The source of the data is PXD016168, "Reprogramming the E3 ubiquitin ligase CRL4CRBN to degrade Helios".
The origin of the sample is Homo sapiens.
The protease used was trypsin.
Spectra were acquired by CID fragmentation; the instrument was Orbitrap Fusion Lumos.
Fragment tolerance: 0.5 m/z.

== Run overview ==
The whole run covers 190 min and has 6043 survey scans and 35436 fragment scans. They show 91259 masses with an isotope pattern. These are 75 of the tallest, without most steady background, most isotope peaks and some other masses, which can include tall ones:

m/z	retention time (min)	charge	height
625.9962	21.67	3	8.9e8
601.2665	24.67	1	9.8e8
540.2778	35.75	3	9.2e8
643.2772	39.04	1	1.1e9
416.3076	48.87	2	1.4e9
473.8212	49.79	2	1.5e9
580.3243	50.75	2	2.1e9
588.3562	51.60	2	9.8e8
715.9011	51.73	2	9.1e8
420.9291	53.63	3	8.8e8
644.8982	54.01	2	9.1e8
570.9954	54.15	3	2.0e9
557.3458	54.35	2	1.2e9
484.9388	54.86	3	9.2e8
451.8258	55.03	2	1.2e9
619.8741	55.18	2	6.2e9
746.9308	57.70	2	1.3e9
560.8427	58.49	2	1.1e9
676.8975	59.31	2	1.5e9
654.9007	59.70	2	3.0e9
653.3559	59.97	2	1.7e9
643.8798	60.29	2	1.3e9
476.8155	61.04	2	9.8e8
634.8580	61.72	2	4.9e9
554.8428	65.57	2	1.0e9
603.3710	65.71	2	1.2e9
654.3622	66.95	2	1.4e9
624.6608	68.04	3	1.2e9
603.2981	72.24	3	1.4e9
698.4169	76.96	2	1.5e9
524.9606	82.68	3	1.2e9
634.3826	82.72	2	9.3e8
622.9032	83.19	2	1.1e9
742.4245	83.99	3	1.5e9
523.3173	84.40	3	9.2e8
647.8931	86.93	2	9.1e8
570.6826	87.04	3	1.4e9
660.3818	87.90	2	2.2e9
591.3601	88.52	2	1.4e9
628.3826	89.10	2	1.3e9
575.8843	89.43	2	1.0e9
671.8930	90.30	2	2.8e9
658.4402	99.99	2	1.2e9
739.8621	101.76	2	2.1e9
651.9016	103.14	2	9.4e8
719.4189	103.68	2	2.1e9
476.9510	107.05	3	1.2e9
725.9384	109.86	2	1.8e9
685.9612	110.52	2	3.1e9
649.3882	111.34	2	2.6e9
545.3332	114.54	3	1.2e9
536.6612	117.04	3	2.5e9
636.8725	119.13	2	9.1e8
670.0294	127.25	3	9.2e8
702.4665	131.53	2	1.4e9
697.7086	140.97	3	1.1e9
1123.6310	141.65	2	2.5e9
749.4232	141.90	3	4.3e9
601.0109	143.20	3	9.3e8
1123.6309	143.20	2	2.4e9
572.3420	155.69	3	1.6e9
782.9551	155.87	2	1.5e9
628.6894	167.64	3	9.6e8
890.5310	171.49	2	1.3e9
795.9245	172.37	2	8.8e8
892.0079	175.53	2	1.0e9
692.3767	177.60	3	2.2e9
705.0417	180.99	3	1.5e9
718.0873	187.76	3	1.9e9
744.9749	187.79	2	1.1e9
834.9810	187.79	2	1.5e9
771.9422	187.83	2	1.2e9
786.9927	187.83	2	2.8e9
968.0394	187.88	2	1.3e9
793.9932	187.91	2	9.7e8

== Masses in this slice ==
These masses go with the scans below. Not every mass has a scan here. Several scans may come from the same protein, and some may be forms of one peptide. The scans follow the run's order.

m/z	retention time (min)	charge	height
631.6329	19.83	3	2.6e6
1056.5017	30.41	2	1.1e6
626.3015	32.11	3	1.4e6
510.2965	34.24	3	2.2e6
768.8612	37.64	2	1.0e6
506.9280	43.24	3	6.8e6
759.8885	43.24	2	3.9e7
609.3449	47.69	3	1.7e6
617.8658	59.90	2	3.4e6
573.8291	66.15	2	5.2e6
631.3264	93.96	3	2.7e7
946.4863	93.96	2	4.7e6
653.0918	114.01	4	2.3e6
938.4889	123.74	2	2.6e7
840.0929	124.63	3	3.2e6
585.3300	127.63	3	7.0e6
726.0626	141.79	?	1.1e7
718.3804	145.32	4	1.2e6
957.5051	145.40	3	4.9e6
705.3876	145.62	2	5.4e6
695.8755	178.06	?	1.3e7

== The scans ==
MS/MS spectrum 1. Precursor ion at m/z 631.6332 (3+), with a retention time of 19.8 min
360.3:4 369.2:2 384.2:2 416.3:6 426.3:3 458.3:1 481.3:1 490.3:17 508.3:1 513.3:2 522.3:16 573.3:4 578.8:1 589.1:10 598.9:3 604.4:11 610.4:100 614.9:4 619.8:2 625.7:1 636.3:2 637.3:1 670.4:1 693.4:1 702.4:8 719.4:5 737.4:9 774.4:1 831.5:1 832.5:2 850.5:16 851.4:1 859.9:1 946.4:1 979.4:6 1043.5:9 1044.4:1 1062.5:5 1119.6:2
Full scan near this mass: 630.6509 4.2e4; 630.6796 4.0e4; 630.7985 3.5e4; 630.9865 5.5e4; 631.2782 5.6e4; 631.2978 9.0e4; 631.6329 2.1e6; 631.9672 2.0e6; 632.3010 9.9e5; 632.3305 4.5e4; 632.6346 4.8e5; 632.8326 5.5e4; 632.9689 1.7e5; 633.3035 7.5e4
Hits:
1) (tmt)-DYQTLPDGHM(ox)PAM(ox)R | 99%
From: Actin-binding LIM protein 1 (ABLIM1, O14639)
Explained peaks:
416.3,y7++
490.3,y4
522.3,y9++
702.4,b10++
719.4,b4-H2O
737.4,b4
832.5,b5-H2O
850.5,b5
851.4,b5 isotope
946.4,y8
1043.5,y9
1044.4,y9 isotope
1062.5,b7
1119.6,b8

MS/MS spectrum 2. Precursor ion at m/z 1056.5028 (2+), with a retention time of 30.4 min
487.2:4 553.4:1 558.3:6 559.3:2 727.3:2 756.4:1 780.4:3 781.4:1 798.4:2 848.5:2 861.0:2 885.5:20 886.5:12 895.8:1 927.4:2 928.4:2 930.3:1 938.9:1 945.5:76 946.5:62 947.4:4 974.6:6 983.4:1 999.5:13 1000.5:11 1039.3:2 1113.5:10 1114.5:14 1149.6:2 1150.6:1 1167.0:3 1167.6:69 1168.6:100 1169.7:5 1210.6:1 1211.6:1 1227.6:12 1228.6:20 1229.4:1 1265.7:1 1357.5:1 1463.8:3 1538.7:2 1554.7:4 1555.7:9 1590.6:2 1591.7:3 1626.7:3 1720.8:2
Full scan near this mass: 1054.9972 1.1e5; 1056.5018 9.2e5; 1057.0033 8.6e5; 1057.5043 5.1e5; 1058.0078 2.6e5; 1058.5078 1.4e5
Hits:
1) (tmt)-AGEAPTENPAPPTQ(deam)QSSAE | 50%
2) (tmt)-AGEAPTENPAPPTQQ(deam)SSAE | 25%
The fragments leave the site open.
From: Y-box-binding protein 3 (YBX3, P16989), if the peptide is right
Explained peaks, taking the likeliest candidate:
487.2,b3
558.3,b4
559.3,b4 isotope
756.4,b6
848.5,y8
885.5,b7
886.5,b7 isotope
927.4,y9-H2O
945.5,y9
999.5,b8
1113.5,y11
1149.6,b10-H2O
1167.6,b10
1227.6,y12
1554.7,y15
1591.7,b14

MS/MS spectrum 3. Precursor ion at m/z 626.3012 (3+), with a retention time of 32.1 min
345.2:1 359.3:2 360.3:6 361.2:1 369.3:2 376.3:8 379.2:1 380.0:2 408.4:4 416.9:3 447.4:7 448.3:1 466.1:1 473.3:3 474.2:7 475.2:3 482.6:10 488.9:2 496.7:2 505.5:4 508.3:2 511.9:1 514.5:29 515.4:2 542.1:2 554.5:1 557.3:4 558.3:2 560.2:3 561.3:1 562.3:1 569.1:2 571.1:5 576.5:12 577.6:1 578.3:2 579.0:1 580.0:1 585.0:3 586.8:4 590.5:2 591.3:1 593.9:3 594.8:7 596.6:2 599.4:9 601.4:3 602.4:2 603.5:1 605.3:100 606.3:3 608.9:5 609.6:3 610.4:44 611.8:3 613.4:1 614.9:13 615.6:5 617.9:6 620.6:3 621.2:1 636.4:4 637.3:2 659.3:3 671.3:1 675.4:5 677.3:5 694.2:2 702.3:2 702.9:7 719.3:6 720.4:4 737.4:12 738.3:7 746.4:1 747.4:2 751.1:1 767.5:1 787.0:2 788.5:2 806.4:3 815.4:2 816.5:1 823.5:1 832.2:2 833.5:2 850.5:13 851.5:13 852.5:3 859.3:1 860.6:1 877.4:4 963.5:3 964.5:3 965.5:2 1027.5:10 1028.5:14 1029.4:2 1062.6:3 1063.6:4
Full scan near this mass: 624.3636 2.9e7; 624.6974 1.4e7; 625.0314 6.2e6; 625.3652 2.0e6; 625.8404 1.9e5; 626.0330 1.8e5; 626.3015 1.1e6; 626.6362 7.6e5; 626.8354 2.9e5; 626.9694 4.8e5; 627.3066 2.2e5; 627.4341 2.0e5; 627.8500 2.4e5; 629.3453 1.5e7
Compared with scan 1, the neutral mass is about 16.00 Da lighter. Recurring here: scan 1's b4, b5 and b7. Shifted by that mass, divided by the ion's charge: that scan's y4 to 474.2, y9 to 1027.5, y9++ to 514.5.
Hits:
1) (tmt)-DYQTLPDGHM(ox)PAMR | 85%
2) (tmt)-DYQTLPDGHMPAM(ox)R | 10%
The fragments leave the site open.
From: Actin-binding LIM protein 1 (ABLIM1, O14639)
Explained peaks, taking the likeliest candidate:
474.2,y4
514.5,y9++
636.4,b3
637.3,b3 isotope
719.3,b4-H2O
737.4,b4
738.3,b4 isotope
815.4,y7
816.5,y7 isotope
833.5,b5-NH3
850.5,b5
1027.5,y9
1062.6,b7

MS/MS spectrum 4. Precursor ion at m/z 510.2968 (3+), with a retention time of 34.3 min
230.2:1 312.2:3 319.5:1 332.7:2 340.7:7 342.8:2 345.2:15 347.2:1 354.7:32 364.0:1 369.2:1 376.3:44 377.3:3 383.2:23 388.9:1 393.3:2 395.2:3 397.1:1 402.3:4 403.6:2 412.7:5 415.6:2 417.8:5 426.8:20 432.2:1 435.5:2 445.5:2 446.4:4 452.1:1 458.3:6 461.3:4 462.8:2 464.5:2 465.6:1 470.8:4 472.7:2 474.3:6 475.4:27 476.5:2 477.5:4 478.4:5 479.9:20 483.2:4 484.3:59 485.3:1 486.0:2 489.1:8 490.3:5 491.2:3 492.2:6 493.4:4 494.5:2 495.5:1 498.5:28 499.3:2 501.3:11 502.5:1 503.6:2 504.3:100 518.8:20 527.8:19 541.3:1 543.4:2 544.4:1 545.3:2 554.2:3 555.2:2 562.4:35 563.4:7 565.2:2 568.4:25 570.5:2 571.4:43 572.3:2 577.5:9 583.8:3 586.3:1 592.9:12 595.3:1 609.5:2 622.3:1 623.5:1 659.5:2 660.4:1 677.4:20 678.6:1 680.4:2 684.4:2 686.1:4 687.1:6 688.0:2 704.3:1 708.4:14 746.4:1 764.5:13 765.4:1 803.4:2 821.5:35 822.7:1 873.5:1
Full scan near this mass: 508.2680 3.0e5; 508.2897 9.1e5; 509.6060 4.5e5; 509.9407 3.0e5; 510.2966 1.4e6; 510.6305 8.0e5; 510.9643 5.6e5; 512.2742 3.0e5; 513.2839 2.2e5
Hits:
1) (tmt)-N(deam)IIHGSDSVK(tmt) | 99%
From: Nucleoside diphosphate kinase B (NME2, P22392) (or a close relative)
Explained peaks:
345.2,b1
354.7,b4++
376.3,y1
377.3,y1 isotope
426.8,b6++
475.4,y2
476.5,y2 isotope
479.9,y7++
484.3,b7++
504.3,precursor-H2O+++
518.8,b8-H2O++
543.4,a3
545.3,y3-NH3
562.4,y3
563.4,y3 isotope
568.4,b9-H2O++
571.4,b3
572.3,b3 isotope
577.5,b9++
592.9,y9++
677.4,y4
678.6,y4 isotope
708.4,b4
764.5,y5
803.4,y6-H2O
821.5,y6
822.7,y6 isotope

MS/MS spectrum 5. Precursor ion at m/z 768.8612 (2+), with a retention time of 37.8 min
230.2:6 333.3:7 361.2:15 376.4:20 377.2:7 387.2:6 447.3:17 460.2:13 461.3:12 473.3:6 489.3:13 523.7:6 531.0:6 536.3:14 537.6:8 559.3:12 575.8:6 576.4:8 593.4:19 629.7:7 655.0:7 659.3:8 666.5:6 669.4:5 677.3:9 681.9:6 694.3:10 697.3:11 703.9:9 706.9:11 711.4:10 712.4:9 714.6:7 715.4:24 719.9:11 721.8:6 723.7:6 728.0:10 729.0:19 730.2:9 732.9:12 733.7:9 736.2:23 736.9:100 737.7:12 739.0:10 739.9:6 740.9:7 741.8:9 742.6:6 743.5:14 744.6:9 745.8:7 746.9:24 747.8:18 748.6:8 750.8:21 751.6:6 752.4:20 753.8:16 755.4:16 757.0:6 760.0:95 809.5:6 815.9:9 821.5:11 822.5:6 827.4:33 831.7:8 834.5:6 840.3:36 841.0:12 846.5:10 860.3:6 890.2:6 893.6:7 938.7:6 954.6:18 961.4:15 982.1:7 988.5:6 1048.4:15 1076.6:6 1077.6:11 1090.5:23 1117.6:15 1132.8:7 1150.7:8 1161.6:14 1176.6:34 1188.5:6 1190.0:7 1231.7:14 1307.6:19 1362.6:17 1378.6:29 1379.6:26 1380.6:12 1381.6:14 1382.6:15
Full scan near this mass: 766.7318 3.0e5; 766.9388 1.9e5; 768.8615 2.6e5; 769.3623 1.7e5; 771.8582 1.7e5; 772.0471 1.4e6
Hits:
1) (tmt)-MQSTYNYNMR | 99%
From: Double-stranded RNA-binding protein Staufen homolog 1 (STAU1, O95793)
Explained peaks:
333.3,a1
361.2,b1
489.3,b2
559.3,b3-NH3
576.4,b3
659.3,b4-H2O
677.3,b4
697.3,y5
760.0,precursor-H2O++
840.3,b5
860.3,y6
954.6,b6
961.4,y7
1048.4,y8
1117.6,b7
1176.6,y9
1231.7,b8
1362.6,b9

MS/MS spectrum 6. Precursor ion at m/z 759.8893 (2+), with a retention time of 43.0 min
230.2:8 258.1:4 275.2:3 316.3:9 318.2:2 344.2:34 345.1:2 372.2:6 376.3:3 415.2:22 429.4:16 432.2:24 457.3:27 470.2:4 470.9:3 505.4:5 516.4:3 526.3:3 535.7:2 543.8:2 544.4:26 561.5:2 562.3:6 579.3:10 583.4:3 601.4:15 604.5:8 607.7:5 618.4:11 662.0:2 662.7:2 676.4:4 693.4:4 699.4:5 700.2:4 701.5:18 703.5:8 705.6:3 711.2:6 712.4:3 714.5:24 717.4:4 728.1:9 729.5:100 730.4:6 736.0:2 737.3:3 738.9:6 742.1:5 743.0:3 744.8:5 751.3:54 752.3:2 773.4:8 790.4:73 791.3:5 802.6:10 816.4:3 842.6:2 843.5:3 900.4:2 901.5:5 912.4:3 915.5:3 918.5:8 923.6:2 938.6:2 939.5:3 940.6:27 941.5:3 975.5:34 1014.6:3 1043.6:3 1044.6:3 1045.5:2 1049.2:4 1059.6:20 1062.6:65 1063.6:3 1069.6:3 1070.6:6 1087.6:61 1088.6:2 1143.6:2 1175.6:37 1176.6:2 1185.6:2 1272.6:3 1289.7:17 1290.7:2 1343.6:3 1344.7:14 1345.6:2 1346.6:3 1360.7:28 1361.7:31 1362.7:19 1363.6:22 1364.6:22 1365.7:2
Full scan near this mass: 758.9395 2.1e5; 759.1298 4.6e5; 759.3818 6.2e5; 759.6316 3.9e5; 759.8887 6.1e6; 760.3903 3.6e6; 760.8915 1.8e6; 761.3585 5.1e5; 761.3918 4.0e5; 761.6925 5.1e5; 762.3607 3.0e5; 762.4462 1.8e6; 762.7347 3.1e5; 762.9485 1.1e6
Hits:
1) (tmt)-NLSGQPNFPC(cam)R | 99%
From: Transmembrane 9 superfamily member 3 (TM9SF3, Q9HD45)
Explained peaks:
316.3,a1
318.2,y2-NH3
344.2,b1
415.2,y3-NH3
429.4,a2
432.2,y3
457.3,b2
516.4,a3
526.3,b3-H2O
544.4,b3
562.3,y4-NH3
579.3,y4
583.4,b4-H2O
601.4,b4
676.4,y5-NH3
693.4,y5
701.5,a5
729.5,b5
730.4,b5 isotope
751.3,precursor-H2O++
773.4,y6-NH3
790.4,y6
791.3,y6 isotope
901.5,y7-NH3
918.5,y7
923.6,b7-NH3
940.6,b7
941.5,b7 isotope
975.5,y8
1059.6,a8
1062.6,y9
1063.6,y9 isotope
1069.6,b8-H2O
1070.6,b8-NH3
1087.6,b8
1088.6,b8 isotope
1175.6,y10
1176.6,y10 isotope
1344.7,b10
1345.6,b10 isotope

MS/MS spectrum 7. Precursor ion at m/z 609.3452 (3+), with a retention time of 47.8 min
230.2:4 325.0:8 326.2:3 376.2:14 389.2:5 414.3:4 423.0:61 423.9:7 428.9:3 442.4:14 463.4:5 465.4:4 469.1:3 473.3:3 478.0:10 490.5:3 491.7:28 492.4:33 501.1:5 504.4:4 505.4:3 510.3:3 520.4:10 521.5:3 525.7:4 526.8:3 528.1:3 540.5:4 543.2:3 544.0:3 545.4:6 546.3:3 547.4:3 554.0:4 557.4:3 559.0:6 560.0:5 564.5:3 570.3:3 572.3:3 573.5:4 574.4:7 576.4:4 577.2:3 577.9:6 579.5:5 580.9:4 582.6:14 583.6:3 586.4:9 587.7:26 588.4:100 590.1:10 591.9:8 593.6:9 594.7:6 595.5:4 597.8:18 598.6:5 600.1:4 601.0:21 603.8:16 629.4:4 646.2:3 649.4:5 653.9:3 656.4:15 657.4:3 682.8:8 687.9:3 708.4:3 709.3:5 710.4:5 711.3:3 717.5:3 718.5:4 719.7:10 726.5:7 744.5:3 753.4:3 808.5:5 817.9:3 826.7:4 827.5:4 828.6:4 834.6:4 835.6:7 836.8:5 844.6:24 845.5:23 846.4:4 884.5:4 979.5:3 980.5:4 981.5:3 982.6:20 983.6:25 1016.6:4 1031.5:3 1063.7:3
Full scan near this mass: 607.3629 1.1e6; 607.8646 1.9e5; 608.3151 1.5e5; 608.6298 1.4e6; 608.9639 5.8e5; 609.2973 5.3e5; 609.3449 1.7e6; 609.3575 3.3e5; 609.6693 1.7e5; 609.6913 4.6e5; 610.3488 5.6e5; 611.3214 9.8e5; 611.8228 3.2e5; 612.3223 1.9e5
Hits: none found

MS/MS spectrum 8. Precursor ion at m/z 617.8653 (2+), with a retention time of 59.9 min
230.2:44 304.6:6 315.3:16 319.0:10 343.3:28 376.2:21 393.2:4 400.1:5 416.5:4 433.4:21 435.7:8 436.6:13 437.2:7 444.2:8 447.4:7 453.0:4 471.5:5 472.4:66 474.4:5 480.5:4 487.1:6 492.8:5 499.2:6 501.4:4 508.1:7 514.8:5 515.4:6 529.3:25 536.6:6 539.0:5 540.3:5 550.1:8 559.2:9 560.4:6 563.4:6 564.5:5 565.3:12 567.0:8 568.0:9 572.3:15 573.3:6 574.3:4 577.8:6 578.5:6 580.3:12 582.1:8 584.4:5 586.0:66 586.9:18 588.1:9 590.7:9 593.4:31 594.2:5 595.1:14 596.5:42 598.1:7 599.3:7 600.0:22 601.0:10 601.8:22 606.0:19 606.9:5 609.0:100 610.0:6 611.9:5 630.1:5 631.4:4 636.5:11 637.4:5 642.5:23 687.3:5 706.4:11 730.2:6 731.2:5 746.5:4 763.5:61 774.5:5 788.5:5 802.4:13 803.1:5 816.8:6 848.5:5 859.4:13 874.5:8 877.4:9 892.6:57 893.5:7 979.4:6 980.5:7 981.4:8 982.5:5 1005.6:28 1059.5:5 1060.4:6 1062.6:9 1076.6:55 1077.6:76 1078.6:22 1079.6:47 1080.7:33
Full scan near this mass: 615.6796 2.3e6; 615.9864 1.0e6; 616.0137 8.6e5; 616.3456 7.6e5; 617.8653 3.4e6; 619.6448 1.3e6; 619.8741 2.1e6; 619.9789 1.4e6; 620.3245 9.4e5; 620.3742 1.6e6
Hits:
1) (tmt)-LEGLC(cam)GK(tmt) | 99%
From: RCC1 and BTB domain-containing protein 1 (RCBTB1, Q8NDN9)
Explained peaks:
315.3,a1
343.3,b1
376.2,y1
433.4,y2
472.4,b2
501.4,a3
529.3,b3
593.4,y3
594.2,y3 isotope
609.0,precursor-H2O++
642.5,b4
706.4,y4
746.5,y5-NH3
763.5,y5
774.5,a5
802.4,b5
859.4,b6
874.5,y6-H2O
892.6,y6
893.5,y6 isotope

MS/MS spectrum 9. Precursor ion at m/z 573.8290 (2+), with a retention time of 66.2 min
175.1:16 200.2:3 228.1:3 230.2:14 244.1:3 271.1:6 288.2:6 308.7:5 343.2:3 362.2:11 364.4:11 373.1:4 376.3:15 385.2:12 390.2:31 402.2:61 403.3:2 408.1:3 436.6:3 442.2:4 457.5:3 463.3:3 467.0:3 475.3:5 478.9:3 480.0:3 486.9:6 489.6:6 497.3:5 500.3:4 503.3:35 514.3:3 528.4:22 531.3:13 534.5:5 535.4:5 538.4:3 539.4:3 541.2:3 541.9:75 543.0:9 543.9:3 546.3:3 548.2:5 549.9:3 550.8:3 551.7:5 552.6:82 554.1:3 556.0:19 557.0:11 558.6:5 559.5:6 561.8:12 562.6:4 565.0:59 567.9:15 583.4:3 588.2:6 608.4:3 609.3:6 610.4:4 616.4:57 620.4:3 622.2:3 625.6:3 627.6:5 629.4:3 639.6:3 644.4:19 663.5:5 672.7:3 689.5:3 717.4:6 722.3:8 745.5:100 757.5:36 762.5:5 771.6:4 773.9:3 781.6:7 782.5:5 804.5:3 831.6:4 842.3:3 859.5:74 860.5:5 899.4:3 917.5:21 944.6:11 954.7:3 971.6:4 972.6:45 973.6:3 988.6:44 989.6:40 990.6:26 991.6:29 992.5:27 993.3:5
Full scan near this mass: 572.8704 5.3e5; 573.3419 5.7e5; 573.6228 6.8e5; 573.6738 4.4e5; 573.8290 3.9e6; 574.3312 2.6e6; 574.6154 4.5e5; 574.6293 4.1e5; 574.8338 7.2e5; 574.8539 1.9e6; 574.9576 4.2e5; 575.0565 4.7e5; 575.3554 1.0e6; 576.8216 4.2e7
Hits:
1) (tmt)-C(cam)LLENIR | 99%
From: Up-regulator of cell proliferation (URGCP, Q8TCY9)
Explained peaks:
175.1,y1
288.2,y2
362.2,a1
385.2,y3-NH3
390.2,b1
402.2,y3
403.3,y3 isotope
475.3,a2
503.3,b2
514.3,y4-NH3
531.3,y4
565.0,precursor-H2O++
616.4,b3
644.4,y5
745.5,b4
757.5,y6
859.5,b5
860.5,b5 isotope
944.6,a6
954.7,b6-H2O
972.6,b6
973.6,b6 isotope

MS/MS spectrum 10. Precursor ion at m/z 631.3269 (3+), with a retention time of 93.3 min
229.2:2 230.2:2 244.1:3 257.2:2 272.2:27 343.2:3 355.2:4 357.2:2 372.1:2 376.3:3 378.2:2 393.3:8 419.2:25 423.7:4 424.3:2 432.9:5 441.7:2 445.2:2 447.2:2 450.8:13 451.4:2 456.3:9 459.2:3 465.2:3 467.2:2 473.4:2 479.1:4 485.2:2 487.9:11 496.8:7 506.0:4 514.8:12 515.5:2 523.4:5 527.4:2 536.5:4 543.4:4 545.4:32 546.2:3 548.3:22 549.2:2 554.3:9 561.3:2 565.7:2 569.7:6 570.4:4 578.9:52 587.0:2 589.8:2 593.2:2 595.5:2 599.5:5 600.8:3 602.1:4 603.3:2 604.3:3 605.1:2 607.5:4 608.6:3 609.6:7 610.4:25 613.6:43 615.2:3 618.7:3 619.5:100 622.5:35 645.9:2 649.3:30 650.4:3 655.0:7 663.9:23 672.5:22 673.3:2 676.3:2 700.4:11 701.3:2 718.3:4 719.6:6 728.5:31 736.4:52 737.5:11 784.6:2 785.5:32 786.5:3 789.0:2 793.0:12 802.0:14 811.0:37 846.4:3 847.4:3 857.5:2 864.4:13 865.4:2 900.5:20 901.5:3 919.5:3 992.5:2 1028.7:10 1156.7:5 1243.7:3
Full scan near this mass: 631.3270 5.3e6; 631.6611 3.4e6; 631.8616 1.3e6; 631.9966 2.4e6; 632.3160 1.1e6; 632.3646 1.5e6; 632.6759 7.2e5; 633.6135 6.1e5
Hits:
1) (tmt)-LLSELDQQSTEM(ox)PR | 99%
From: Double-stranded RNA-binding protein Staufen homolog 1 (STAU1, O95793)
Explained peaks:
272.2,y2
343.2,b1
393.3,b5++
419.2,y3
432.9,y7++
450.8,b6++
456.3,b2
487.9,y8-H2O++
496.8,y8++
514.8,b7++
543.4,b3
545.4,y9-H2O++
548.3,y4
549.2,y4 isotope
554.3,y9++
578.9,b8++
613.6,b9-H2O++
622.5,b9++
649.3,y5
650.4,y5 isotope
663.9,b10-H2O++
672.5,b4
673.3,b4 isotope
718.3,y6-H2O
728.5,b11-H2O++
736.4,y6
785.5,b5
786.5,b5 isotope
802.0,b12-H2O++
811.0,b12++
846.4,y7-H2O
864.4,y7
865.4,y7 isotope
900.5,b6
901.5,b6 isotope
992.5,y8
1028.7,b7
1156.7,b8
1243.7,b9

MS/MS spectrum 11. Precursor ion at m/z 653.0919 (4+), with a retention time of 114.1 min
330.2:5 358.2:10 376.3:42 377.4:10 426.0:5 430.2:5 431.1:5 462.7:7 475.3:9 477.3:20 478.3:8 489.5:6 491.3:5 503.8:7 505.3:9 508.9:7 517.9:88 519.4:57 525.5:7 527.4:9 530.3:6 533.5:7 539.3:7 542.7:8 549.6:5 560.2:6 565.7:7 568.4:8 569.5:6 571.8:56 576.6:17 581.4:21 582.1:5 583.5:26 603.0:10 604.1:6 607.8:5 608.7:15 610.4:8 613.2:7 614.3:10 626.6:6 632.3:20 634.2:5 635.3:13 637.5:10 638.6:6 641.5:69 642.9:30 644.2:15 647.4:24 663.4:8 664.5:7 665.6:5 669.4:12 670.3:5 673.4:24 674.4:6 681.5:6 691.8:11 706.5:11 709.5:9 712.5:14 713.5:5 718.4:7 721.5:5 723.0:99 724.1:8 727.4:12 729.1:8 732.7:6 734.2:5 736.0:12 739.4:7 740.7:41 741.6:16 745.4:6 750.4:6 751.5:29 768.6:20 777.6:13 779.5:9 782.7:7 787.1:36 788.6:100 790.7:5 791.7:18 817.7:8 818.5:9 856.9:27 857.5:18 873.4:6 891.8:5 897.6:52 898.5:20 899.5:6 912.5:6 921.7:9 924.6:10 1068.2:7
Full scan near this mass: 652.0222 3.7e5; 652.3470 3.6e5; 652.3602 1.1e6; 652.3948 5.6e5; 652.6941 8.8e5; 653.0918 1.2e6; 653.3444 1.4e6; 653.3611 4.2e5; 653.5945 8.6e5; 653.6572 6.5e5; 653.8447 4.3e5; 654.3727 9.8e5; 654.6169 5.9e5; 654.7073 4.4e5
Hits:
1) (tmt)-QPLTVEHMYEDIS(-h2o)QDHVK(tmt) | 50%
2) (tmt)-QPLTVEHMYEDISQD(-h2o)HVK(tmt) | 35%
The fragments leave the site open.
From: Ubiquitin-like-conjugating enzyme ATG3 (ATG3, Q9NT62)
Explained peaks, taking the likeliest candidate:
330.2,a1
358.2,b1
376.3,y1
377.4,y1 isotope
475.3,y2
517.9,b7++
519.4,y7++
568.4,b3
571.8,y12+++
583.5,b8++
641.5,y9++
669.4,b4
670.3,b4 isotope
709.5,y4-H2O
723.0,y10++
727.4,y4
751.5,b5-NH3 or y17+++
768.6,b5
787.1,b11++
788.6,y11++
856.9,y12++
897.6,b6
898.5,b6 isotope
921.7,y13++
924.6,y6

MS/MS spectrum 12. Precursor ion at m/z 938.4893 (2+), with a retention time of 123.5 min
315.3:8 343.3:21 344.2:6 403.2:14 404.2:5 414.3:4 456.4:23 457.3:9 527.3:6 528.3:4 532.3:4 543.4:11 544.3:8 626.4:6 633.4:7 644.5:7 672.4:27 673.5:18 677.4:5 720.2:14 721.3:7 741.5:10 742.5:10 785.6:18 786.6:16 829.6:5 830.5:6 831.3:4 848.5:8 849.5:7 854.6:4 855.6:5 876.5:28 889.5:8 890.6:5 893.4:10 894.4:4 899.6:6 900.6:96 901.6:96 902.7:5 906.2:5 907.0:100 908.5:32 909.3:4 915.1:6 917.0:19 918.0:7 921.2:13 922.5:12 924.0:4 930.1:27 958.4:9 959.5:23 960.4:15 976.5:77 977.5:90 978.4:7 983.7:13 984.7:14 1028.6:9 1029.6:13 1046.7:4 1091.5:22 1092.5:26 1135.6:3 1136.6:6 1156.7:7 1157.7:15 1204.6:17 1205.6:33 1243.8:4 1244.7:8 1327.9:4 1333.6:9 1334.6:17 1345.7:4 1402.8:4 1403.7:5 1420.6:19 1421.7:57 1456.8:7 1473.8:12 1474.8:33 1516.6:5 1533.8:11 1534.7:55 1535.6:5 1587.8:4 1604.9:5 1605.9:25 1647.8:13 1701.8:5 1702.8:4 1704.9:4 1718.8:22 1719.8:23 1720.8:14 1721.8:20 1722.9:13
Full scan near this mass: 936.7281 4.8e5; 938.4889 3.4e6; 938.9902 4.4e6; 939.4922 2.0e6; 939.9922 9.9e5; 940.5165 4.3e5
Compared with scan 10, the neutral mass is about 15.99 Da lighter. The peaks in common include that scan's b2, b3, b4, b5, b6, b7, b8 and b9. Shifted by that mass: that scan's y3 to 403.2, y4 to 532.3, y5 to 633.4, y6 to 720.2, y7 to 848.5.
Hits:
1) (tmt)-LLSELDQQSTEMPR | 99%
From: Double-stranded RNA-binding protein Staufen homolog 1 (STAU1, O95793)
Explained peaks:
315.3,a1
343.3,b1
403.2,y3
404.2,y3 isotope
456.4,b2
457.3,b2 isotope
532.3,y4
543.4,b3
633.4,y5
644.5,a4
672.4,b4
720.2,y6
721.3,y6 isotope
785.6,b5
830.5,y7-H2O
848.5,y7
900.6,b6
958.4,y8-H2O
959.5,y8-NH3
960.4,y8-NH3 isotope
976.5,y8
1028.6,b7
1091.5,y9
1156.7,b8
1204.6,y10
1243.8,b9
1327.9,b10-NH3
1333.6,y11
1402.8,y12-H2O
1403.7,y12-NH3
1420.6,y12
1456.8,b11-NH3
1473.8,b11
1516.6,y13-NH3
1533.8,y13
1587.8,b12-NH3
1604.9,b12
1701.8,b13
1702.8,b13 isotope

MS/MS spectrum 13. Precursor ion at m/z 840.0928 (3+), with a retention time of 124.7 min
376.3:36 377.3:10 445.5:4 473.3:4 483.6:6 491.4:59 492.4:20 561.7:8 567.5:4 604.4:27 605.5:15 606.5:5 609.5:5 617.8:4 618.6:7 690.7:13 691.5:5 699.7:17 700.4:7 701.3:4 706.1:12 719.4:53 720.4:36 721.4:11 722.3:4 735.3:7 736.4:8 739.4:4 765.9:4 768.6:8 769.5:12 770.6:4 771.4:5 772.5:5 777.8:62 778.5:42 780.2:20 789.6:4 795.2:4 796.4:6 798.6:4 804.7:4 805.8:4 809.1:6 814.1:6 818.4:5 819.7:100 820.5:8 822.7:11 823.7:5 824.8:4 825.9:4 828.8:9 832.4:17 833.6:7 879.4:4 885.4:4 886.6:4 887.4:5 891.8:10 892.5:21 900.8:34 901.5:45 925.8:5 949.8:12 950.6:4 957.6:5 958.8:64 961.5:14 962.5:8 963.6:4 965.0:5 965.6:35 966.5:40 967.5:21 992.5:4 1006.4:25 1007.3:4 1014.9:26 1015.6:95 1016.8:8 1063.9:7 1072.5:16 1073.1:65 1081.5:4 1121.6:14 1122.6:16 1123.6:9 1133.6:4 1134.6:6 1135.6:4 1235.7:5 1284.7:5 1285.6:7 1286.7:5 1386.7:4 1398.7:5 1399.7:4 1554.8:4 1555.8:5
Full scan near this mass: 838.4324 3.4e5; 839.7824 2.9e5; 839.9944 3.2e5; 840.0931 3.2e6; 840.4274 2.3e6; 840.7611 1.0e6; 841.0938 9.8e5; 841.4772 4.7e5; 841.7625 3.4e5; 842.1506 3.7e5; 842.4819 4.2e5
Hits:
1) FK(tmt)DDVMPATYC(cam)EIDLDK(tmt) | 99%
From: Transmembrane 9 superfamily member 3 (TM9SF3, Q9HD45)
Explained peaks:
376.3,y1
377.3,y1 isotope
473.3,y2-H2O
491.4,y2
492.4,y2 isotope
604.4,y3
699.7,b10++
719.4,y4
777.8,y11++
892.5,y13++
900.8,b13++
961.5,y6
962.5,y6 isotope
965.6,b6
1014.9,b15++
1072.5,b16++
1121.6,y7
1133.6,b8
1284.7,y8

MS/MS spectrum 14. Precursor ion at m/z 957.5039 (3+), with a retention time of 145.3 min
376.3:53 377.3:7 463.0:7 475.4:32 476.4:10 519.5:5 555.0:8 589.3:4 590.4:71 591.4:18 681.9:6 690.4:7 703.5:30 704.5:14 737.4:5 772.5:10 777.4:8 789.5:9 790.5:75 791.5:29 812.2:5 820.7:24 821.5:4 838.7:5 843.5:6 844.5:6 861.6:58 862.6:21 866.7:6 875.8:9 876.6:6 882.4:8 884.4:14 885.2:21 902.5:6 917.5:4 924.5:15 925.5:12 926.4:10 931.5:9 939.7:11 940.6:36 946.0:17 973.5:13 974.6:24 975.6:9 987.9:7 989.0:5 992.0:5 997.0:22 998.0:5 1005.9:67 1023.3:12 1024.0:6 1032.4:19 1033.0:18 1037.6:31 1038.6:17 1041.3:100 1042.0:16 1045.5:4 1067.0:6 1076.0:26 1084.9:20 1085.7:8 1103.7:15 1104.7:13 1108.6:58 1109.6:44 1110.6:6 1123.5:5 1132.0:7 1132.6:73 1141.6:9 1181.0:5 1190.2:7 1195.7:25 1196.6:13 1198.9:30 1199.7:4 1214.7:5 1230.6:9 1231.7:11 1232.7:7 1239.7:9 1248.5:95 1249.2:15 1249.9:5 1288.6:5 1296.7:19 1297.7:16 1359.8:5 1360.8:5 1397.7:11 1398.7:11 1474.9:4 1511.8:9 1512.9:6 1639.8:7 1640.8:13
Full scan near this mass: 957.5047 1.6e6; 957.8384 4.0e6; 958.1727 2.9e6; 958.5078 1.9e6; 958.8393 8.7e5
Hits:
1) (tmt)-AQM(ox)SNFLASTTNQQEIASLDVK(tmt) | 99%
From: SWI/SNF-related matrix-associated actin-dependent regulator of chromatin subfamily D member 2 (SMARCD2, Q92925)
Explained peaks:
376.3,y1
377.3,y1 isotope
475.4,y2
476.4,y2 isotope
555.0,b8++
590.4,y3
591.4,y3 isotope
690.4,b11-H2O++
703.5,y4
704.5,y4 isotope
737.4,y11++
772.5,y5-H2O
777.4,b5
790.5,y5
791.5,y5 isotope
820.7,b13++
838.7,y13++
843.5,y6-H2O
861.6,y6
862.6,y6 isotope
882.4,y14++
884.4,b14++
917.5,y15++
924.5,b6
1005.9,b16++
1037.6,b7
1038.6,b7 isotope
1041.3,b17++
1084.9,b18++
1103.7,y8
1108.6,b8
1109.6,b8 isotope
1195.7,b9
1196.6,b9 isotope
1198.9,b20++
1214.7,y9-NH3
1231.7,y9
1232.7,y9 isotope
1248.5,b21++
1296.7,b10
1297.7,b10 isotope
1359.8,y10
1360.8,y10 isotope
1397.7,b11
1398.7,b11 isotope
1511.8,b12
1512.9,b12 isotope
1639.8,b13

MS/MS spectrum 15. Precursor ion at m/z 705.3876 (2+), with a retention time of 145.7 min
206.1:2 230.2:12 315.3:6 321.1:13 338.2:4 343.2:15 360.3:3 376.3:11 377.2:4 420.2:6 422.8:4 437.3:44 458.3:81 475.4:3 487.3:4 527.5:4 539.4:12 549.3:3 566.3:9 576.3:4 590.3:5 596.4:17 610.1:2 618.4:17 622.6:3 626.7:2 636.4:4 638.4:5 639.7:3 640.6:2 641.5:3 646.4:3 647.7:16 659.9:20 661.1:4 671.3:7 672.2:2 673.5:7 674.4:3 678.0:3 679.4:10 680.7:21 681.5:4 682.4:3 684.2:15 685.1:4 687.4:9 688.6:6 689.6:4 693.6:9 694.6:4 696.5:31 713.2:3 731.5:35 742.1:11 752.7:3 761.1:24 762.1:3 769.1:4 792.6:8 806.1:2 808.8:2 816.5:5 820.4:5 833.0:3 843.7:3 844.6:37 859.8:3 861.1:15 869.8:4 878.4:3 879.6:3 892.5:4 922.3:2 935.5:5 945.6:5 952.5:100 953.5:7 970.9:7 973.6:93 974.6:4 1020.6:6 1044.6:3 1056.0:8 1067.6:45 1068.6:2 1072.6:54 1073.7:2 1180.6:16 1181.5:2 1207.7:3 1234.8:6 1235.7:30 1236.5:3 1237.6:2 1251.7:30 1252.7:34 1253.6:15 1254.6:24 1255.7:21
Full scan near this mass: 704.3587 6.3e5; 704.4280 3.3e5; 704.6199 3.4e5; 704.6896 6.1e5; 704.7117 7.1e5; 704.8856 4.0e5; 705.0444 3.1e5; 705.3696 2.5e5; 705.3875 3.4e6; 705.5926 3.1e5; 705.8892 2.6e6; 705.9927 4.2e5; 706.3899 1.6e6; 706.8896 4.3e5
Hits:
1) (tmt)-LDC(cam)LIEVYR | 99%
From: Phosphatidylinositol N-acetylglucosaminyltransferase subunit H (PIGH, Q14442)
Explained peaks:
315.3,a1
321.1,y2-NH3
338.2,y2
343.2,b1
420.2,y3-NH3
437.3,y3
458.3,b2
566.3,y4
590.3,a3
618.4,b3
679.4,y5
696.5,precursor-H2O++
731.5,b4
792.6,y6
816.5,a5
844.6,b5
935.5,y7-NH3
945.6,a6
952.5,y7
953.5,y7 isotope
973.6,b6
974.6,b6 isotope
1067.6,y8
1068.6,y8 isotope
1072.6,b7
1073.7,b7 isotope
1207.7,a8
1235.7,b8
1236.5,b8 isotope

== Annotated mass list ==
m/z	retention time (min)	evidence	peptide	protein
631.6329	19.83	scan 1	(tmt)-DYQTLPDGHM(ox)PAM(ox)R	ABLIM1
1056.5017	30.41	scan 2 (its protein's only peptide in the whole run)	(tmt)-AGEAPTENPAPPTQ(deam)QSSAE (only a guess)	YBX3, if the peptide is right (rests on one peptide)
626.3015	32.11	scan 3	(tmt)-DYQTLPDGHM(ox)PAMR (site uncertain)	ABLIM1
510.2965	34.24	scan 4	(tmt)-N(deam)IIHGSDSVK(tmt)	NME2 (or a close relative)
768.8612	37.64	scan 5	(tmt)-MQSTYNYNMR	STAU1
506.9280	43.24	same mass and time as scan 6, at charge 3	(tmt)-NLSGQPNFPC(cam)R	TM9SF3
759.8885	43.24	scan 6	(tmt)-NLSGQPNFPC(cam)R	TM9SF3
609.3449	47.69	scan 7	not assigned	-
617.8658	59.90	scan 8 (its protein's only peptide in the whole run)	(tmt)-LEGLC(cam)GK(tmt)	RCBTB1 (rests on one peptide)
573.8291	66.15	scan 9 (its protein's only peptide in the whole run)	(tmt)-C(cam)LLENIR	URGCP (rests on one peptide)
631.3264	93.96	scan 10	(tmt)-LLSELDQQSTEM(ox)PR	STAU1
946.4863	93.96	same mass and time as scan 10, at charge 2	(tmt)-LLSELDQQSTEM(ox)PR	STAU1
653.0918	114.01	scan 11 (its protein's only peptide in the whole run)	(tmt)-QPLTVEHMYEDIS(-h2o)QDHVK(tmt) (site uncertain)	ATG3 (rests on one peptide)
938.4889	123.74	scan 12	(tmt)-LLSELDQQSTEMPR	STAU1
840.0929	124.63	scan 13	FK(tmt)DDVMPATYC(cam)EIDLDK(tmt)	TM9SF3
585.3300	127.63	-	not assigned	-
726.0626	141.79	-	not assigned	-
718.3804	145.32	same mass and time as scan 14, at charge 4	(tmt)-AQM(ox)SNFLASTTNQQEIASLDVK(tmt)	SMARCD2
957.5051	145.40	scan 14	(tmt)-AQM(ox)SNFLASTTNQQEIASLDVK(tmt)	SMARCD2
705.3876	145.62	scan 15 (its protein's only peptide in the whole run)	(tmt)-LDC(cam)LIEVYR	PIGH (rests on one peptide)
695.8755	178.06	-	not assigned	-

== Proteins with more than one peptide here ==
- Scans 5, 10 and 12: 2 peptides of Double-stranded RNA-binding protein Staufen homolog 1 (STAU1, O95793). These scans cover residues 99-108 and 552-565 of its 577 residues.
- Scans 6 and 13: 2 peptides of Transmembrane 9 superfamily member 3 (TM9SF3, Q9HD45). These scans cover residues 98-114 and 419-429 of its 589 residues.